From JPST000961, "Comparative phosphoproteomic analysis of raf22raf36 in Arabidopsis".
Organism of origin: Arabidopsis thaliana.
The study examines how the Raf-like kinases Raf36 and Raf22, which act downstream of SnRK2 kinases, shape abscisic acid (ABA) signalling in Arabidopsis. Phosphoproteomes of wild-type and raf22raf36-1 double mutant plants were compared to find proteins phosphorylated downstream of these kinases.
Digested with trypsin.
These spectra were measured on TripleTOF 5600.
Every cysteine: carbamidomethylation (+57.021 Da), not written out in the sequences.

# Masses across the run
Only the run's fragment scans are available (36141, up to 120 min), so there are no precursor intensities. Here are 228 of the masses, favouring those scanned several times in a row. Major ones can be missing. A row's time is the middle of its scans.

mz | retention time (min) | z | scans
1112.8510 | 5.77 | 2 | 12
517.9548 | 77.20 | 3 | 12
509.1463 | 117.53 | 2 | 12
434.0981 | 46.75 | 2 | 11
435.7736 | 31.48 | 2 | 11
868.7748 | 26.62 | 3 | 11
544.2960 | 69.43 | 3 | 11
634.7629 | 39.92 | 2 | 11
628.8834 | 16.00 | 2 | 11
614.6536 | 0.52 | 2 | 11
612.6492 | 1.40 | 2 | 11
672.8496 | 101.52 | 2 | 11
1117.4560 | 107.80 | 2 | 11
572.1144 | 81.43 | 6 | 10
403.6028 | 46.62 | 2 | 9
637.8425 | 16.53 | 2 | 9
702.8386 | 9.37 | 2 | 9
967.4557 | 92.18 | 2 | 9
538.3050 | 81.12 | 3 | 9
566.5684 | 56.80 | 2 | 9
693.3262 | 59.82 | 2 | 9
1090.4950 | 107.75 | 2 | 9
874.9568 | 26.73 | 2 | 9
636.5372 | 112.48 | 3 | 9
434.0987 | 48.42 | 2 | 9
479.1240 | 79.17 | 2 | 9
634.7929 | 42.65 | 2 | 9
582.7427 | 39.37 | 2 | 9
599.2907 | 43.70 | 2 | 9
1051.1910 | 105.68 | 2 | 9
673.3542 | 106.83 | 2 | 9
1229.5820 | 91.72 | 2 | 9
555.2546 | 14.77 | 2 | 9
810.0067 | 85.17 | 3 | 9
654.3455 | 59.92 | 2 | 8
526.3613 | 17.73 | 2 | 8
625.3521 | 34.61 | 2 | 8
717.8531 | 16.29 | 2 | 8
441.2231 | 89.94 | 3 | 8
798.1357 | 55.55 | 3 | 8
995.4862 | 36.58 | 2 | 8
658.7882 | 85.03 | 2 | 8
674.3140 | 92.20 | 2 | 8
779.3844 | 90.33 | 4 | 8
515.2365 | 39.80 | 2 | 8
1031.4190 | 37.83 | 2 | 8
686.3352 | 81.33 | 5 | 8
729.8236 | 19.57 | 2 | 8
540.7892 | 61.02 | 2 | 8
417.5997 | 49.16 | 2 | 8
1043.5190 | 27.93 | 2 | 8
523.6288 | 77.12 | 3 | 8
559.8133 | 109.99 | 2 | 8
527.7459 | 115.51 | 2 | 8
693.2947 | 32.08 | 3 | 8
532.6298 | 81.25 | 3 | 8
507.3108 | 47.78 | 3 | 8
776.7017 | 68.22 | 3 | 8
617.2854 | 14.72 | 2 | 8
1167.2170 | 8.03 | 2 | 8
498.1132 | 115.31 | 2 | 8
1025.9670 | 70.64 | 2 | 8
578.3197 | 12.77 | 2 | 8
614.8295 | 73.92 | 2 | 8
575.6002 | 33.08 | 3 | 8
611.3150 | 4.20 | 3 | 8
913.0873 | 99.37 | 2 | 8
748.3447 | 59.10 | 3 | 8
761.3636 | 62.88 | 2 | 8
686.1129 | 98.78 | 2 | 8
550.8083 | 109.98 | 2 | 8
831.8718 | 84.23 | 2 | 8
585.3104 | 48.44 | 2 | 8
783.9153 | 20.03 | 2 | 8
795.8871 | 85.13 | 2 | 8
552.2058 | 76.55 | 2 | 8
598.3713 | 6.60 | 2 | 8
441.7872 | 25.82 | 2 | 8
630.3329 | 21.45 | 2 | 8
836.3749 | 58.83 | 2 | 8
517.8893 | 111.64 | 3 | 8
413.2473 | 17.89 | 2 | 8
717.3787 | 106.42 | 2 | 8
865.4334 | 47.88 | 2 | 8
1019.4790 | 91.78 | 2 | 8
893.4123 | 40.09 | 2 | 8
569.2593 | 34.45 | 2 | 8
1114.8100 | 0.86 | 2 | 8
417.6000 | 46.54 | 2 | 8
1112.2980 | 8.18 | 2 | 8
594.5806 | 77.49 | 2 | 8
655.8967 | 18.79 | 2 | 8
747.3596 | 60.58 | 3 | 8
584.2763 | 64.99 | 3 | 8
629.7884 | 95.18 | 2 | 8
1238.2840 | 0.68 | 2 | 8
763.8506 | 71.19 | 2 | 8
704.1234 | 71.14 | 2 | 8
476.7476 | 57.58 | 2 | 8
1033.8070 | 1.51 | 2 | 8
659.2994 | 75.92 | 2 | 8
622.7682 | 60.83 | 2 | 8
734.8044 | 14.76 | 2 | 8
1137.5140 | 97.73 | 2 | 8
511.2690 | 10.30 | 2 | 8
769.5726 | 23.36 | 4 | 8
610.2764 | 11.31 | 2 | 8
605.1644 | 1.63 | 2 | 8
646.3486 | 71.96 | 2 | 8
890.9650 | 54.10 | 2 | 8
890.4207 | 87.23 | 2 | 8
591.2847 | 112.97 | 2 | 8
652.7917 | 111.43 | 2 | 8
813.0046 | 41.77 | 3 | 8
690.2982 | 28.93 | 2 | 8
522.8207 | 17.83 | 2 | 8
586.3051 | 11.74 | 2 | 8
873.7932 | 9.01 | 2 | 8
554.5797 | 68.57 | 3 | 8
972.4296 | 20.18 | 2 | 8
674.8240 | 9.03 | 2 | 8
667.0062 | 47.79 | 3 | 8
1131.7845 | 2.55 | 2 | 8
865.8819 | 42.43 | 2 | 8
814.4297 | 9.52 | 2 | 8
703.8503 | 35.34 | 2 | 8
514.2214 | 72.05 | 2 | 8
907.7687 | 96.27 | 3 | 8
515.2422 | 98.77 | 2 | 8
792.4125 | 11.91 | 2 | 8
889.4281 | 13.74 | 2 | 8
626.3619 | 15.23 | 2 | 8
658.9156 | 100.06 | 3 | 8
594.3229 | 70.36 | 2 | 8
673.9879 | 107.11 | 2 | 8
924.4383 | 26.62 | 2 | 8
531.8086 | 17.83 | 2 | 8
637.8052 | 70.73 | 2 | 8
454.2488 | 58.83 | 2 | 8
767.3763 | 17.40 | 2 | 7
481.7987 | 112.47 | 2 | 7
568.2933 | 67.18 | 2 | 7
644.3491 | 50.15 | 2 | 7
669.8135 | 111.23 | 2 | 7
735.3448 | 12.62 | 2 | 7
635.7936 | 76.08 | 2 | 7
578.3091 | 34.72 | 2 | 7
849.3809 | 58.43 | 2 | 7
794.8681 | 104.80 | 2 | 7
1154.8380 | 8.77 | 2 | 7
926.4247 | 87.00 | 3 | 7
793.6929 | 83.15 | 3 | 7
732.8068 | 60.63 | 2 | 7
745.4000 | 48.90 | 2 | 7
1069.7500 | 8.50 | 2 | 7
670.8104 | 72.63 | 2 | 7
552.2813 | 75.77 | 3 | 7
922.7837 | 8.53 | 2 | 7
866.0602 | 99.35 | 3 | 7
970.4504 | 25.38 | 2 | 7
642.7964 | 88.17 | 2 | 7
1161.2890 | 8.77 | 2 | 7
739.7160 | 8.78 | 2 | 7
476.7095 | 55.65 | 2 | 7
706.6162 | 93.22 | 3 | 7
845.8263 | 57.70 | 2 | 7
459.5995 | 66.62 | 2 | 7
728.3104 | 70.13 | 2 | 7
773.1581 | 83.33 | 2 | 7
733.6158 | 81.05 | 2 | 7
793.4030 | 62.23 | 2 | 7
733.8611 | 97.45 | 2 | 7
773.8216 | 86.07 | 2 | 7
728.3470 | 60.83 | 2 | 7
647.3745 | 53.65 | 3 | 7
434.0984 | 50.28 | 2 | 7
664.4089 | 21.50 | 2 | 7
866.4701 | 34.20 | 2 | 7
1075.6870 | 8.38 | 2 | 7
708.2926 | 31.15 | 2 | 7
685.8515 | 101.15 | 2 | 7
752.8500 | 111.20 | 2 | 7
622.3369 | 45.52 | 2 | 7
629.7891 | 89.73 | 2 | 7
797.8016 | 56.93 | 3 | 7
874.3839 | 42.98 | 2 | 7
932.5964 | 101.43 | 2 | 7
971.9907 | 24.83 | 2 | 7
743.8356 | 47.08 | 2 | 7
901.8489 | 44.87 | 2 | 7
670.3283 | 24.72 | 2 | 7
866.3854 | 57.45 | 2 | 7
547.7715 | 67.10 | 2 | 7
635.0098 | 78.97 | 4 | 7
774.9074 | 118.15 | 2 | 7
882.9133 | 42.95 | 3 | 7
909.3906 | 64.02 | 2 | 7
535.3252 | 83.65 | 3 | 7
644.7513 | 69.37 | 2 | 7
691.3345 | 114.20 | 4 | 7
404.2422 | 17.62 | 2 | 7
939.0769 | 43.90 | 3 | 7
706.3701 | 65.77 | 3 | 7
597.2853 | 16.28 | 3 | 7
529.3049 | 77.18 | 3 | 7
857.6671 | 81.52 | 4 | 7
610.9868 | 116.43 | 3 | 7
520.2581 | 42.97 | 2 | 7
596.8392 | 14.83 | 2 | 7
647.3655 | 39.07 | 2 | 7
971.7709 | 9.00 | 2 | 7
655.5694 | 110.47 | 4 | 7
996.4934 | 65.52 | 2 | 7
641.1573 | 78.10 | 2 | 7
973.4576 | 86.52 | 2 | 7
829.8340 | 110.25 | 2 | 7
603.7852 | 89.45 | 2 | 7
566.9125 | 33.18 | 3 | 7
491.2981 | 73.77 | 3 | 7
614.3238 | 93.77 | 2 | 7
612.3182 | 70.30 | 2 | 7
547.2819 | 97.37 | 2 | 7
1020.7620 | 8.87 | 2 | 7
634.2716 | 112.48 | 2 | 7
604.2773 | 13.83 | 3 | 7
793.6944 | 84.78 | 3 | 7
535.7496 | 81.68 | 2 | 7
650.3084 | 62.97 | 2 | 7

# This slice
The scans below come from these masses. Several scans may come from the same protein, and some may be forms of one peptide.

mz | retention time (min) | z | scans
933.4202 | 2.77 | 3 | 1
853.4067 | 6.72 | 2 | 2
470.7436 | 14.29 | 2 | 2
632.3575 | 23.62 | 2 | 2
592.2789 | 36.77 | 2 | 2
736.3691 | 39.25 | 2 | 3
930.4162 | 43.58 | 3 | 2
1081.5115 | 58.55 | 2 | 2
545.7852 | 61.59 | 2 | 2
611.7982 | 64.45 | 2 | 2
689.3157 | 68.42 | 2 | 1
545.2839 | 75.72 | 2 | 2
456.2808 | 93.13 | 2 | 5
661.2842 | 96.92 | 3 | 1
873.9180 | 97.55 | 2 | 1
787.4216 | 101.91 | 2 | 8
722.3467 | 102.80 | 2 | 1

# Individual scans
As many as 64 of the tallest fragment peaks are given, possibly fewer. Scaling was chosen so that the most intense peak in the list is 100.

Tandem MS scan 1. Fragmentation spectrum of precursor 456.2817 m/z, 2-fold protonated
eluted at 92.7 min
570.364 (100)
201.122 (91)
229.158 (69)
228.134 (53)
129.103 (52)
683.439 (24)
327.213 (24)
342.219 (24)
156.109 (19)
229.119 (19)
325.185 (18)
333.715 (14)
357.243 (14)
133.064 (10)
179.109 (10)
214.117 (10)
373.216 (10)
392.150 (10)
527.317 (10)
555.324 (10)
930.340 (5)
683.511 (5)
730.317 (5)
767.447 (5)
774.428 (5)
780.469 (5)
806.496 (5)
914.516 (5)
Peak identities: 229.158 = y2 +PL | 357.243 = y3 +K | 570.364 = y5 +NV | 683.439 = y6 +I | 229.119 = b2 +DI | 555.324 = b5 +INV | 780.469 = b7 +KP | 333.715 = y6-NH3++ | 201.122 = a2 | 228.134 = int IN
Peptide matches:
1. DIINVKPL (0.95)
Protein: Oxygen-evolving enhancer protein 3-1, chloroplastic (PSBQ1, Q9XFT3)

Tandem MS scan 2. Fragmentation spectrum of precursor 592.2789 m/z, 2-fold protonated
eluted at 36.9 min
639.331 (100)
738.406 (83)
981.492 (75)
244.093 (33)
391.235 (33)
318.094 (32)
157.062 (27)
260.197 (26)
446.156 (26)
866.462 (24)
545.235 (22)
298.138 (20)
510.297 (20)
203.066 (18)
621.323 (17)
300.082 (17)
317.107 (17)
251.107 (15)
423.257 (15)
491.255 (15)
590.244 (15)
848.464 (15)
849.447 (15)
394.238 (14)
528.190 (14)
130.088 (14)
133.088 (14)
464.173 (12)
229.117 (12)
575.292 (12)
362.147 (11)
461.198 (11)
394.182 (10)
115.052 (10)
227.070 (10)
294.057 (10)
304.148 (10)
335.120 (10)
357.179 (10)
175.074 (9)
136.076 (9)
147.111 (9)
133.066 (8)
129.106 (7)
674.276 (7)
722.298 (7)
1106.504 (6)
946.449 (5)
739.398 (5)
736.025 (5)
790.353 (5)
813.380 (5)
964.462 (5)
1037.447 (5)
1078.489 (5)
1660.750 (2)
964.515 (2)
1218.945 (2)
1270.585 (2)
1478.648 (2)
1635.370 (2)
Peak identities: 147.111 = y1 +K | 260.197 = y2 +I | 423.257 = y3 +Y | 510.297 = y4 +S | 639.331 = y5 +E | 738.406 = y6 +V | 866.462 = y7 +Q | 981.492 = y8 +D | 491.255 = y8++ | 203.066 = b2 +SD | 318.094 = b3 +D | 446.156 = b4 +Q | 1037.447 = b9 | 130.088 = y1-NH3 | 621.323 = y5-H2O | 848.464 = y7-H2O | 849.447 = y7-NH3 | 964.462 = y8-NH3 | 1078.489 = y9-H2O | 300.082 = b3-H2O | 528.190 = b5-NH3 | 175.074 = a2 | 229.117 = int VE | 244.093 = int DQ | 357.179 = int QVE | 136.076 = imm. Y
Peptide matches:
1. SDDQVESYIK (0.99)
Protein: Uncharacterized protein At5g39570 (At5g39570, Q9FKA5)

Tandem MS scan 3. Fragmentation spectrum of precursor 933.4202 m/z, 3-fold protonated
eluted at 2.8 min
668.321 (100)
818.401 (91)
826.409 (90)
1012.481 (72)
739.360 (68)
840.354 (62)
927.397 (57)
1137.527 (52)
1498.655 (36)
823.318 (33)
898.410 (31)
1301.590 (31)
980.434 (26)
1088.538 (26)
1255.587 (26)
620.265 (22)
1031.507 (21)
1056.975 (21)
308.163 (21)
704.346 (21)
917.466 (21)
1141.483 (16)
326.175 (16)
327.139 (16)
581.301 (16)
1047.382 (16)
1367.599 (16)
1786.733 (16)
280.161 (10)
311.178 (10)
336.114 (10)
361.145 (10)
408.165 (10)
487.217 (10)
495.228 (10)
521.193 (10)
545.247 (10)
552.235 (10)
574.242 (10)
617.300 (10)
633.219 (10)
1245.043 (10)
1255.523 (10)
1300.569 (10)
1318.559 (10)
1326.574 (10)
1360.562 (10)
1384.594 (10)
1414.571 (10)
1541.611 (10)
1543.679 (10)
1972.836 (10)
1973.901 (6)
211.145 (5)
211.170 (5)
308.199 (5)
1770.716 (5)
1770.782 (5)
Peak identities: 581.301 = y5 | 668.321 = y6 +S | 739.360 = y7 +A | 826.409 = y8 +S | 1012.481 = y9 +W | 1384.594 = y12 +ENE | 1498.655 = y13 +N | 620.265 = b6 | 840.354 = b8 +GY | 927.397 = b9 +S | 1137.527 = b11 +PI | 1300.569 = b12 +Y | 1543.679 = b14 +NE | 1786.733 = b16 +NE | 1972.836 = b17 +W | 1367.599 = y12-NH3 | 1245.043 = y22-H2O++ | 823.318 = b8-NH3 | 211.145 = int PI
Peptide matches:
1. YGANVDGYSPIYNENEWSASGDVYK (0.90)
Protein: Photosystem II 10 kDa polypeptide, chloroplastic (PSBR, P27202)

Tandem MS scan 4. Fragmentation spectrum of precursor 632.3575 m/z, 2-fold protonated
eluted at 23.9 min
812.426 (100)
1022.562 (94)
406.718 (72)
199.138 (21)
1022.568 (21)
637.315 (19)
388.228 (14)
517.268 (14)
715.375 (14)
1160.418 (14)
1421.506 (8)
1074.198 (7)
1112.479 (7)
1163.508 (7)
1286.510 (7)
Peak identities: 388.228 = y4 | 517.268 = y5 +E | 715.375 = y7 +PT | 812.426 = y8 +P | 406.718 = y8++ | 1022.562 = y10 +PL
Peptide matches:
1. LQPLPPTEAAAR (0.90)
Protein: Oxygen-evolving enhancer protein 3-1, chloroplastic (PSBQ1, Q9XFT3)

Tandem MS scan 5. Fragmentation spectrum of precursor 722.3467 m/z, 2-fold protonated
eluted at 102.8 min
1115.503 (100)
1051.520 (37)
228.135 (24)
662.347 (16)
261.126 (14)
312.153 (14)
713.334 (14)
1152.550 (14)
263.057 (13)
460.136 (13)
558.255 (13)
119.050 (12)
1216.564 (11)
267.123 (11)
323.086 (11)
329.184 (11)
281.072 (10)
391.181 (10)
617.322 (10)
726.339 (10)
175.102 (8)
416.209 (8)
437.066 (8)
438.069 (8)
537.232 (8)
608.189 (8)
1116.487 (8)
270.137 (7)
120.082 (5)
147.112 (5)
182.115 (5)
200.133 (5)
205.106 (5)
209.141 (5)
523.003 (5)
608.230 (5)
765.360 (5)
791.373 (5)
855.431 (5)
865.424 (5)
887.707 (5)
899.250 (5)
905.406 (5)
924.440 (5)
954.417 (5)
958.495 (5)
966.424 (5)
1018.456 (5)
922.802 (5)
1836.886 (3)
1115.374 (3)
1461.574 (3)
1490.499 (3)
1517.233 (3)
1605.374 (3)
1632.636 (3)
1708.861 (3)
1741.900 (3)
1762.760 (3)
Peak identities: 147.112 = y1 +K | 726.339 = y6 | 1018.456 = y8 +YE | 1115.503 = y9 +P | 558.255 = y9++ | 1216.564 = y10 +T | 228.135 = b2 +NL | 329.184 = b3 +T | 865.424 = b7 | 662.347 = y6-CH4SO | 312.153 = b3-NH3 | 713.334 = precursor-H2O++ | 537.232 = int PYEF | 120.082 = imm. F
Peptide matches:
1. NLTPYEFVEGM[Oxidation]K (0.99)
Protein: ATP-citrate synthase beta chain protein 1 (ACLB-1, Q9C522) (or a close relative)

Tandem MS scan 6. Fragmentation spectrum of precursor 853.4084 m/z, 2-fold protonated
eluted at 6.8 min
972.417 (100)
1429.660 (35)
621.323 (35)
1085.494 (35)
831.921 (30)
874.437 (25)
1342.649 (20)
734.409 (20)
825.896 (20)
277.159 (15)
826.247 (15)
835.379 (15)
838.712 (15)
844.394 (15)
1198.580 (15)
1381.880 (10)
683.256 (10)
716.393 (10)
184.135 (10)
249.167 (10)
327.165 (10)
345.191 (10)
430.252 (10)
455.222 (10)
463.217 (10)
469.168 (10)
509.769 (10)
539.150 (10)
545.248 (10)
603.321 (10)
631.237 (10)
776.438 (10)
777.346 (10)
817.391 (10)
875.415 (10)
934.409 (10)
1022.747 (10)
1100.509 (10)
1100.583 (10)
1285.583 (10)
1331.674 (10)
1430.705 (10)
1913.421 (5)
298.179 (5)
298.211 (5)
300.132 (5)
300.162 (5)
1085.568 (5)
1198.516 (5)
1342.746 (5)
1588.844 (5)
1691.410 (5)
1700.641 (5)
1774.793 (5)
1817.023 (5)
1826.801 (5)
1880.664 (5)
Peak identities: 972.417 = y8 | 1085.494 = y9 +I | 1198.580 = y10 +I | 1285.583 = y11 +S | 1342.649 = y12 +G | 1429.660 = y13 +S | 277.159 = b2 +YL | 621.323 = b6 | 734.409 = b7 +I | 874.437 = y8-H3PO4 | 1100.583 = y10-H3PO4 | 1331.674 = y13-H3PO4 | 603.321 = b6-H2O | 716.393 = b7-H2O | 844.394 = precursor-H2O++
Peptide matches:
1. YLSGSIIPESTFS[Phospho]PK (0.70)
2. YLSGSIIPES[Phospho]TFSPK (0.10)
3. YLSGSIIPEST[Phospho]FSPK (0.10)
The fragments leave the site open.
Protein: Protein kinase domain-containing protein (At5g14720, A0A384KAM9)

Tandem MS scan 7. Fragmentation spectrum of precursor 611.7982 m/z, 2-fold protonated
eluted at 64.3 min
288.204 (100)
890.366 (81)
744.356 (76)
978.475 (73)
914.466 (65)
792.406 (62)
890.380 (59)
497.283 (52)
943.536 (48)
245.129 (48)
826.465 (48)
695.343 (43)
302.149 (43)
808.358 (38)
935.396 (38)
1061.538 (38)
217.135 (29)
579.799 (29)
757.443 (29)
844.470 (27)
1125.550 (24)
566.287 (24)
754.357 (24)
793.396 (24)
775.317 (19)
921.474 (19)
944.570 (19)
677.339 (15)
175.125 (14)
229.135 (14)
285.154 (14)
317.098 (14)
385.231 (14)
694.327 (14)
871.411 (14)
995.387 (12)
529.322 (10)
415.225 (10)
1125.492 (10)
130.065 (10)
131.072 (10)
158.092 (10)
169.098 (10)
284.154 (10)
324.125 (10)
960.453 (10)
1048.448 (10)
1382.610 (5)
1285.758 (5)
Peak identities: 288.204 = y2 +LR | 694.327 = y6 | 808.358 = y7 +N | 978.475 = y9 +GI | 1125.550 = y10 +F | 245.129 = b2 +PF | 302.149 = b3 +G | 935.396 = b9 | 158.092 = y1-NH3 | 960.453 = y9-H2O | 1061.538 = y10-CH4SO | 217.135 = a2 | 579.799 = precursor-CH4SO++
Peptide matches:
1. PFGINGSM[Oxidation]DLR (0.99)
Protein: Photosystem II 10 kDa polypeptide, chloroplastic (PSBR, P27202)

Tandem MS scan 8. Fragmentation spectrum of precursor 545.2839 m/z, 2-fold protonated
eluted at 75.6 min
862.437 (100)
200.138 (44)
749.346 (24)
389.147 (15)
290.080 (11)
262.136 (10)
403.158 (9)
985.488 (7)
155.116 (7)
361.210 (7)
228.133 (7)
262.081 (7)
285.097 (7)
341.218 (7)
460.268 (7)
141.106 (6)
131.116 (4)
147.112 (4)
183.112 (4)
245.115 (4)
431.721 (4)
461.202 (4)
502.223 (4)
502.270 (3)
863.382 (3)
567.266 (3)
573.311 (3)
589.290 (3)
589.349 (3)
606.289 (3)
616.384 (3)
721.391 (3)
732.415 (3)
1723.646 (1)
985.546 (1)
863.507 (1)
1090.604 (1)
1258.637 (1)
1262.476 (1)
Peak identities: 147.112 = y1 +K | 262.136 = y2 +D | 361.210 = y3 +V | 460.268 = y4 +V | 749.346 = y6 +CE | 862.437 = y7 +L | 431.721 = y7++ | 228.133 = b2 +NI | 341.218 = b3 +L | 245.115 = y2-NH3 | 200.138 = a2 | 290.080 = int CE | 389.147 = int CEV
Peptide matches:
1. NILCEVVDK (0.90)
Protein: UspA domain-containing protein (C24_LOCUS11137, A0A5S9X7V0)

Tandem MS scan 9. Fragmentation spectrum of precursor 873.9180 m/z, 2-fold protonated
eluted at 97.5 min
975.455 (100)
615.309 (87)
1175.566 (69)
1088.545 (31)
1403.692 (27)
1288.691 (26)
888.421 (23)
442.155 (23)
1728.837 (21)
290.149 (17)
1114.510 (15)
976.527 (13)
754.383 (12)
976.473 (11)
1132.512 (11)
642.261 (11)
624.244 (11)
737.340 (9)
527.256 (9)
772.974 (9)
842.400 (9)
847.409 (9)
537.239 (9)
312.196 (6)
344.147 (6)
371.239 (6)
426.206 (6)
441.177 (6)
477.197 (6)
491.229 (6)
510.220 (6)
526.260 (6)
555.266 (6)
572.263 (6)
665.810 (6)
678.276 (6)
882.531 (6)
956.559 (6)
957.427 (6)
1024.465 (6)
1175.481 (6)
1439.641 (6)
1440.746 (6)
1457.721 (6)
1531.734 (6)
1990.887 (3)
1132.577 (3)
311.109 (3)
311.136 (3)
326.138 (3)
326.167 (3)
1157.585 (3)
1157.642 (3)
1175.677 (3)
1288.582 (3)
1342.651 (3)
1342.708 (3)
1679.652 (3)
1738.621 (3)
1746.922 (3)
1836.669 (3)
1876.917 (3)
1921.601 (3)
Peak identities: 290.149 = y2 +DR | 615.309 = y5 +PID | 888.421 = y7 +CI | 975.455 = y8 +S | 1088.545 = y9 +I | 1175.566 = y10 +S | 1403.692 = y12 +DI | 1531.734 = y14 +GA | 572.263 = b6 | 1132.512 = b11 | 1342.651 = b13 +PI | 1457.721 = b14 +D | 957.427 = y8-H2O | 1157.585 = y10-H2O | 441.177 = b5-H2O | 442.155 = b5-NH3 | 642.261 = b7-NH3 | 754.383 = b8-H2O | 842.400 = b9-NH3 | 1114.510 = b11-H2O | 344.147 = int IDD
Peptide matches:
1. QSGADISISCIPIDDR (0.99)
Protein: Glucose-1-phosphate adenylyltransferase large subunit 1, chloroplastic (ADG2, P55229)

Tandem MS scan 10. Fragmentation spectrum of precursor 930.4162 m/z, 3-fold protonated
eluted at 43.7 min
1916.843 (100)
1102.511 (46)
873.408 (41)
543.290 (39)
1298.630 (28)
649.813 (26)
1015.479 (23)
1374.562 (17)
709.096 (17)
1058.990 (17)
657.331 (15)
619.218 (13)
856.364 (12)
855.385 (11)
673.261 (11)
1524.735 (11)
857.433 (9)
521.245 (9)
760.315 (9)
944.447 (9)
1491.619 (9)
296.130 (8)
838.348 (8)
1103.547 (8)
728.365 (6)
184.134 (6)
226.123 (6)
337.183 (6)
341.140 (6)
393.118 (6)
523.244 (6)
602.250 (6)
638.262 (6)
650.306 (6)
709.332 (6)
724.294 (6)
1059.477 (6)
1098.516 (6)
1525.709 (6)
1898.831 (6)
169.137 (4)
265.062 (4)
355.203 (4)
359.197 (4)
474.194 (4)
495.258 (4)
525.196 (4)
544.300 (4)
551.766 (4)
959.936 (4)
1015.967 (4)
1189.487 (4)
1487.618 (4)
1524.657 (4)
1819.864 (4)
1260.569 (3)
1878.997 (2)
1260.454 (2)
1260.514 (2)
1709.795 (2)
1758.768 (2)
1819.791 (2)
Peak identities: 359.197 = y3 +PSR | 543.290 = y5 +PS | 657.331 = y6 +N | 728.365 = y7 +A | 944.447 = y9 +SE | 1015.479 = y10 +A | 1102.511 = y11 +S | 551.766 = y11++ | 1298.630 = y13 +PV | 649.813 = y13++ | 1524.735 = y15 +PE | 1819.791 = y17 +QS[Phospho] | 1916.843 = y18 +P | 1058.990 = y20++ +SL | 602.250 = b6 | 760.315 = b8 +AS | 873.408 = b9 +L | 1098.516 = b11 +PQ | 1491.619 = b14 +S[Phospho]PE | 1898.831 = y18-H2O | 341.140 = b4-H2O | 855.385 = b9-H2O | 856.364 = b9-NH3 | 393.118 = int PQS[Phospho] | 619.218 = int PQS[Phospho]PE
Peptide matches:
1. EASANEASLPQS[Phospho]PEPVSASEANPSPSR (0.99)
Protein: Protease Do-like 9 (DEGP9, Q9FL12)

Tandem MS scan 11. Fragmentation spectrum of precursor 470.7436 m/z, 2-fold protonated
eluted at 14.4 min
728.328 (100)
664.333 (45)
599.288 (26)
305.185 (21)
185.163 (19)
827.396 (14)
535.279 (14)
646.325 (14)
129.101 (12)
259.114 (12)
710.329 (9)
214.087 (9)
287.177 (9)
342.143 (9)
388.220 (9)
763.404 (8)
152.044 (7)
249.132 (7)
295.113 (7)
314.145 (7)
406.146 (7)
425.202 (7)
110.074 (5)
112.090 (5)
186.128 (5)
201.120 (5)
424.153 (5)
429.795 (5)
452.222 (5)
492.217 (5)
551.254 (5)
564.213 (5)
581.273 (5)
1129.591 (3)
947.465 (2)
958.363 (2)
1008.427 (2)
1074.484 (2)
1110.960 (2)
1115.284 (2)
Peak identities: 305.185 = y3 +TGK | 452.222 = y4 +M[Oxidation] | 599.288 = y5 +F | 728.328 = y6 +E | 827.396 = y7 +V | 129.101 = y1-H2O | 287.177 = y3-H2O | 388.220 = y4-CH4SO | 581.273 = y5-H2O | 664.333 = y6-CH4SO | 710.329 = y6-H2O | 763.404 = y7-CH4SO | 185.163 = a2 | 295.113 = int FM[Oxidation] | 406.146 = int EFM[Oxidation]-H2O | 424.153 = int EFM[Oxidation]
Peptide matches:
1. LVEFM[Oxidation]TGK (0.99)
Protein: Large ribosomal subunit protein eL18y (RPL18B, P42791) (or a close relative)

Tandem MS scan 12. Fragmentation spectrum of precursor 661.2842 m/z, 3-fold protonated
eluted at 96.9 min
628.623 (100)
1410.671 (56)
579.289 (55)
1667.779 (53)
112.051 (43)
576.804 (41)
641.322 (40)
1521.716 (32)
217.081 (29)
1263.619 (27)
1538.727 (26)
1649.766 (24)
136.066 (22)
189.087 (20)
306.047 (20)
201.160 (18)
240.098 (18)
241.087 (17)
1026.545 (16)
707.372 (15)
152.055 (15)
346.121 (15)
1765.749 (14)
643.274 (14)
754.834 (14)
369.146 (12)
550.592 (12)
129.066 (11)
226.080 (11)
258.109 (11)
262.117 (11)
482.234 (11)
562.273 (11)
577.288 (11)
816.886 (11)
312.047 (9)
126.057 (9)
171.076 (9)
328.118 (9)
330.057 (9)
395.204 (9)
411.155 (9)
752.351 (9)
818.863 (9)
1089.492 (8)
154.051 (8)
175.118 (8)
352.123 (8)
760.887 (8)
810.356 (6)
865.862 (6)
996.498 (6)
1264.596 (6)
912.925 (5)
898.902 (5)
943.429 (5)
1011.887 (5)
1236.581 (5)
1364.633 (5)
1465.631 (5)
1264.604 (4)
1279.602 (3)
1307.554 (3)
Peak identities: 175.118 = y1 +R | 395.204 = y3 +YG | 482.234 = y4 +S | 579.289 = y5 +P | 707.372 = y6 +K | 1026.545 = y8 +YR | 754.834 = y12++ | 818.863 = y13++ +Q | 1765.749 = y14 +E | 217.081 = b2 +SE | 346.121 = b3 +E | 576.804 = y10-H3PO4++ | 641.322 = y11-H3PO4++ | 1410.671 = y12-H3PO4 | 1538.727 = y13-H3PO4 | 810.356 = y13-NH3++ | 1667.779 = y14-H3PO4 | 898.902 = y15-H3PO4++ | 328.118 = b3-H2O | 189.087 = a2 | 628.623 = precursor-H3PO4+++ | 240.098 = int EQ-H2O | 258.109 = int EQ
Peptide matches:
1. SEEQEEGS[Phospho]YRKPSYGR (0.99)
Protein: Uncharacterized protein At5g39570 (At5g39570, Q9FKA5)

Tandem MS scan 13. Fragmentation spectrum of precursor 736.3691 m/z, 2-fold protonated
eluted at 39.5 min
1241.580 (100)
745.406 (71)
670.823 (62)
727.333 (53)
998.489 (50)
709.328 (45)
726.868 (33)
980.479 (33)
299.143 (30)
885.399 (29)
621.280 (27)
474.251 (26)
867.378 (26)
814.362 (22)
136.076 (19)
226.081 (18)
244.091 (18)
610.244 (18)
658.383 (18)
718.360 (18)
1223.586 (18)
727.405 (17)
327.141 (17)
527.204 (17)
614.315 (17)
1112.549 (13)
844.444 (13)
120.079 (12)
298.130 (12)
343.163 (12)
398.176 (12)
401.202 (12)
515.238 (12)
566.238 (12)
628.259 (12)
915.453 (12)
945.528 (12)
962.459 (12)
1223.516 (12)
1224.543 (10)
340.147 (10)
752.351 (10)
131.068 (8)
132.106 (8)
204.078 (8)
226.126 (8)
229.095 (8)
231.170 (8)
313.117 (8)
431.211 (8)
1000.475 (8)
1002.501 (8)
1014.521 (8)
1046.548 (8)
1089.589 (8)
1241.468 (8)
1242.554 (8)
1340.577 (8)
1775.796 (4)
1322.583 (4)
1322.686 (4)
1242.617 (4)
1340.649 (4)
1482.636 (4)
Peak identities: 231.170 = y2 +VL | 474.251 = y4 +NE | 658.383 = y6 +AL | 745.406 = y7 +S | 945.528 = y9 +TV | 398.176 = b3 +YYA | 527.204 = b4 +E | 628.259 = b5 +T | 727.333 = b6 +V | 814.362 = b7 +S | 885.399 = b8 +A | 998.489 = b9 +L | 1241.580 = b11 +NE | 1340.649 = b12 +V | 727.405 = y7-H2O | 610.244 = b5-H2O | 709.328 = b6-H2O | 867.378 = b8-H2O | 980.479 = b9-H2O | 1224.543 = b11-NH3 | 299.143 = a2 | 226.081 = int NE-H2O | 244.091 = int NE | 343.163 = int NEV | 401.202 = int AETV | 136.076 = imm. Y
Peptide matches:
1. YYAETVSALNEVL (0.99)
Protein: Oxygen-evolving enhancer protein 3-1, chloroplastic (PSBQ1, Q9XFT3)

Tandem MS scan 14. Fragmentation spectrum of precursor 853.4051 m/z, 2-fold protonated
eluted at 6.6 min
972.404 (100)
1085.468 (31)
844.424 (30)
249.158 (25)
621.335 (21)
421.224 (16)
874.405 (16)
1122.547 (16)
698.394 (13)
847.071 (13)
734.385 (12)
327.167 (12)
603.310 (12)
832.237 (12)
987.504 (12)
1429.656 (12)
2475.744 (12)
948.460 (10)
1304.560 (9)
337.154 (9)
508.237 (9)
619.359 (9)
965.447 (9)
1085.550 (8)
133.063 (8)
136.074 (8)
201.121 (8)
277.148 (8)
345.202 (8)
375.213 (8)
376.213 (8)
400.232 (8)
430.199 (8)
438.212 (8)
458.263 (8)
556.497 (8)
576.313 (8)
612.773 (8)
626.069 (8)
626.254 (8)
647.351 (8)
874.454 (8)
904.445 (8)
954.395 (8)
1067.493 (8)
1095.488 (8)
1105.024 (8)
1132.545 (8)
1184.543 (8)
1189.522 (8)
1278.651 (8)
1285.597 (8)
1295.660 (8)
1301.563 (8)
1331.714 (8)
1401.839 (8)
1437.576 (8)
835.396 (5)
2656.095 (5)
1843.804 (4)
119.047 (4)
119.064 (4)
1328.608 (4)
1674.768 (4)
Peak identities: 972.404 = y8 | 1285.597 = y11 +SII | 1429.656 = y13 +SG | 508.237 = b5 | 621.335 = b6 +I | 1295.660 = b12 | 954.395 = y8-H2O | 987.504 = y9-H3PO4 | 1067.493 = y9-H2O | 603.310 = b6-H2O | 249.158 = a2 | 136.074 = imm. Y
Peptide matches:
1. YLSGSIIPESTFS[Phospho]PK (0.65)
2. YLSGSIIPES[Phospho]TFSPK (0.10)
3. YLSGSIIPEST[Phospho]FSPK (0.10)
The fragments leave the site open.
Protein: Protein kinase domain-containing protein (At5g14720, A0A384KAM9)

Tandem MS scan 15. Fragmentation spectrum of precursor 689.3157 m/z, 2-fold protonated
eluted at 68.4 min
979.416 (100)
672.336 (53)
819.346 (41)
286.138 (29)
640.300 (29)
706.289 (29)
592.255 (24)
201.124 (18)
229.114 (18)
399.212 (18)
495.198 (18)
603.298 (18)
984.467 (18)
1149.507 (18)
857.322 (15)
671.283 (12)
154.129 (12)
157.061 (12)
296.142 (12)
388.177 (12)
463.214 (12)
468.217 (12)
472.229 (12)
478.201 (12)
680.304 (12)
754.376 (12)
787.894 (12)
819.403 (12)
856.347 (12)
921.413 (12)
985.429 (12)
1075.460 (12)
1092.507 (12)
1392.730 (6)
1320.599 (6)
Peak identities: 463.214 = y3 +CQR | 592.255 = y4 +E | 706.289 = y5 +N | 979.416 = y7 +CL | 1092.507 = y8 +I | 1149.507 = y9 +G | 229.114 = b2 +DL | 286.138 = b3 +G | 672.336 = b6 +ICL | 1075.460 = b9 +NEC | 201.124 = a2 | 680.304 = precursor-H2O++
Peptide matches:
1. DLGICLNECQR (0.99)
Protein: Probable 3-hydroxyisobutyrate dehydrogenase-like 1, mitochondrial (At4g29120, Q9SZE1)

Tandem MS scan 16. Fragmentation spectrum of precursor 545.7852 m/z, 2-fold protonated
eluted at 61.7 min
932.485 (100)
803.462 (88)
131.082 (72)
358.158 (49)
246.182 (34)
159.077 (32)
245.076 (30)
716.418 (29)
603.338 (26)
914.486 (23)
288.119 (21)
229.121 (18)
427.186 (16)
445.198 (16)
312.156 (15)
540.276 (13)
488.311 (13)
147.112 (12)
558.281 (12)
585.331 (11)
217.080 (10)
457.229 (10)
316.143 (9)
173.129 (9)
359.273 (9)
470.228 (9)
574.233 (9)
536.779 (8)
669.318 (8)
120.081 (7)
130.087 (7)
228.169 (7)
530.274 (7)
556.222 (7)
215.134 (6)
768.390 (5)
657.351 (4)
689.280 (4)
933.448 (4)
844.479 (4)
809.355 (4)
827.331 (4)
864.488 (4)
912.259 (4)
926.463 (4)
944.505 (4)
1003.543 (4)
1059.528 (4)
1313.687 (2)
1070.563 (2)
Peak identities: 147.112 = y1 +K | 246.182 = y2 +V | 488.311 = y4 +EL | 603.338 = y5 +D | 716.418 = y6 +L | 803.462 = y7 +S | 932.485 = y8 +E | 1003.543 = y9 +A | 159.077 = b2 +SA | 288.119 = b3 +E | 130.087 = y1-NH3 | 228.169 = y2-H2O | 585.331 = y5-H2O | 914.486 = y8-H2O | 470.228 = b5-H2O | 926.463 = b9-H2O | 131.082 = a2 | 536.779 = precursor-H2O++ | 229.121 = int LD | 245.076 = int DE | 445.198 = int ESLD | 457.229 = int DELV
Peptide matches:
1. SAESLDELVK (0.99)
Protein: Monodehydroascorbate reductase 1, peroxisomal (MDAR1, Q9LFA3)

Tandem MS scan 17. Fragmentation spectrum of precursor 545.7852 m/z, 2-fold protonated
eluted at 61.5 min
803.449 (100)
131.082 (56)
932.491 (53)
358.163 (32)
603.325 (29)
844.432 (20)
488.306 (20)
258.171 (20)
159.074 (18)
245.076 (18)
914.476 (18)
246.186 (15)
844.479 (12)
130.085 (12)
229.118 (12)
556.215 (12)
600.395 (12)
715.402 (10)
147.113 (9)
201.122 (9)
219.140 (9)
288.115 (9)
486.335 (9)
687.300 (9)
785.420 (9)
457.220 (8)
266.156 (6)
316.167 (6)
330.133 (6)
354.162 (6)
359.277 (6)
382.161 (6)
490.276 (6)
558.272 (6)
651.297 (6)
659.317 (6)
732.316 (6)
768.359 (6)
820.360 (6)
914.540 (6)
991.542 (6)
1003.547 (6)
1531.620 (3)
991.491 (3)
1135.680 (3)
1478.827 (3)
The same precursor as scan 16 and at about the same time. Recurring here: that scan's b3, y1, y2, y4, y5, y7, y8 and y9.
Peak identities: 147.113 = y1 +K | 246.186 = y2 +V | 488.306 = y4 +EL | 603.325 = y5 +D | 803.449 = y7 +SL | 932.491 = y8 +E | 1003.547 = y9 +A | 159.074 = b2 +SA | 288.115 = b3 +E | 732.316 = b7 | 130.085 = y1-NH3 | 914.476 = y8-H2O | 131.082 = a2 | 201.122 = int SL | 229.118 = int LD | 245.076 = int DE | 358.163 = int LDE
Peptide matches:
1. SAESLDELVK (0.99)
Protein: Monodehydroascorbate reductase 1, peroxisomal (MDAR1, Q9LFA3)

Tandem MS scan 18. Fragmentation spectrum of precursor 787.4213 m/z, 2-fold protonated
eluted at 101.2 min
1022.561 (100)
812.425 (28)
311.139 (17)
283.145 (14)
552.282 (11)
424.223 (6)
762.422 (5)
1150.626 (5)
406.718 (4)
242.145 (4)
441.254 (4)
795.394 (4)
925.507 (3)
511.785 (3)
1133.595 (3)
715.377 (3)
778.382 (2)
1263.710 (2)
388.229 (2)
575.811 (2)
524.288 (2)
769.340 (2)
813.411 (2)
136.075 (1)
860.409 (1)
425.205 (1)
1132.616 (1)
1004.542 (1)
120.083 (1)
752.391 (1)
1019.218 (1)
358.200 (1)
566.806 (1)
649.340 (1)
Relative to scan 4, the neutral mass is about 310.13 Da heavier. The peaks in common include scan 4's y4, y7, y8, y8++ and y10.
Peak identities: 388.229 = y4 | 715.377 = y7 +PTE | 812.425 = y8 +P | 406.718 = y8++ | 925.507 = y9 +L | 1022.561 = y10 +P | 511.785 = y10++ | 1150.626 = y11 +Q | 575.811 = y11++ | 1263.710 = y12 +L | 311.139 = b2 +FY | 424.223 = b3 +L | 552.282 = b4 +Q | 649.340 = b5 +P | 762.422 = b6 +L | 795.394 = y8-NH3 | 1004.542 = y10-H2O | 1132.616 = y11-H2O | 1133.595 = y11-NH3 | 566.806 = y11-H2O++ | 283.145 = a2 | 524.288 = a4 | 425.205 = int PPTE | 120.083 = imm. F | 136.075 = imm. Y
Peptide matches:
1. FYLQPLPPTEAAAR (0.99)
Protein: Oxygen-evolving enhancer protein 3-1, chloroplastic (PSBQ1, Q9XFT3)

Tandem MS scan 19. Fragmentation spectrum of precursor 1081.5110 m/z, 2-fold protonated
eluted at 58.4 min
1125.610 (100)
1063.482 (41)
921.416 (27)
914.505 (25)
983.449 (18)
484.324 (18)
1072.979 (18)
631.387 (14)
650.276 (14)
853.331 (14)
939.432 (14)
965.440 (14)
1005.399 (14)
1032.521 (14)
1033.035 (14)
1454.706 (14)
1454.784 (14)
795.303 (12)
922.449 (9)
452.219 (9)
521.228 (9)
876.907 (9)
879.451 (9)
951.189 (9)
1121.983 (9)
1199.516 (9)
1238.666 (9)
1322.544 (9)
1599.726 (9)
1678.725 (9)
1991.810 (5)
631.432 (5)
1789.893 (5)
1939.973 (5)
Peak identities: 484.324 = y4 | 631.387 = y5 +F | 914.505 = y8 +PAD | 1125.610 = y10 +PN | 1238.666 = y11 +I | 1454.784 = y13 +SE | 795.303 = b8 | 1678.725 = b16 | 939.432 = b10-H3PO4 | 1032.521 = precursor-H3PO4++ | 1072.979 = precursor-NH3++
Peptide matches:
1. ASS[Phospho]GPDLSEIPNPADFPVIR (0.45)
2. AS[Phospho]SGPDLSEIPNPADFPVIR (0.40)
3. ASSGPDLS[Phospho]EIPNPADFPVIR (0.05)
The fragments leave the site open.
Protein: hypothetical protein (AT9943_LOCUS22579, A0A7G2FHF4)

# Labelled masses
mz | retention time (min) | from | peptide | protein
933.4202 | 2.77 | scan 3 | YGANVDGYSPIYNENEWSASGDVYK | PSBR
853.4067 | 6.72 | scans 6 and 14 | YLSGSIIPESTFS[Phospho]PK (site uncertain) | Protein kinase domain-containing protein (A0A384KAM9)
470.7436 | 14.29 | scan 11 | LVEFM[Oxidation]TGK | RPL18B (or a close relative)
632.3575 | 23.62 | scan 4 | LQPLPPTEAAAR | PSBQ1
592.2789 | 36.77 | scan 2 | SDDQVESYIK | At5g39570
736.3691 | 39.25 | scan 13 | YYAETVSALNEVL | PSBQ1
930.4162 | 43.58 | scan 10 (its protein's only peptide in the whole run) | EASANEASLPQS[Phospho]PEPVSASEANPSPSR | DEGP9 (rests on one peptide)
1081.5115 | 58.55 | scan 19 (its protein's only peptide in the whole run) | ASS[Phospho]GPDLSEIPNPADFPVIR (site uncertain) | hypothetical protein (A0A7G2FHF4) (rests on one peptide)
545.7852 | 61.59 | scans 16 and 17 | SAESLDELVK | MDAR1
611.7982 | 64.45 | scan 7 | PFGINGSM[Oxidation]DLR | PSBR
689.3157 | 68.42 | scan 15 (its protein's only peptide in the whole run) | DLGICLNECQR | At4g29120 (rests on one peptide)
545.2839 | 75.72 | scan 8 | NILCEVVDK | UspA domain-containing protein (A0A5S9X7V0)
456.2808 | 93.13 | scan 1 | DIINVKPL | PSBQ1
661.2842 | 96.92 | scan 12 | SEEQEEGS[Phospho]YRKPSYGR | At5g39570
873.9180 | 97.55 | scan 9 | QSGADISISCIPIDDR | ADG2
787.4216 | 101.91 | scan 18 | FYLQPLPPTEAAAR | PSBQ1
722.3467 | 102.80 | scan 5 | NLTPYEFVEGM[Oxidation]K | ACLB-1 (or a close relative)

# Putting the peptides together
- Scans 1, 4, 13 and 18: 4 peptides of Oxygen-evolving enhancer protein 3-1, chloroplastic (PSBQ1, Q9XFT3). These scans cover residues 113-126, 133-140 and 208-220 of its 224 residues.
- Scans 2 and 12: 2 peptides of Uncharacterized protein At5g39570 (At5g39570, Q9FKA5). These scans cover residues 260-285 of its 381 residues.
- Scans 3 and 7: 2 peptides of Photosystem II 10 kDa polypeptide, chloroplastic (PSBR, P27202). These scans cover residues 52-62 and 84-108 of its 140 residues.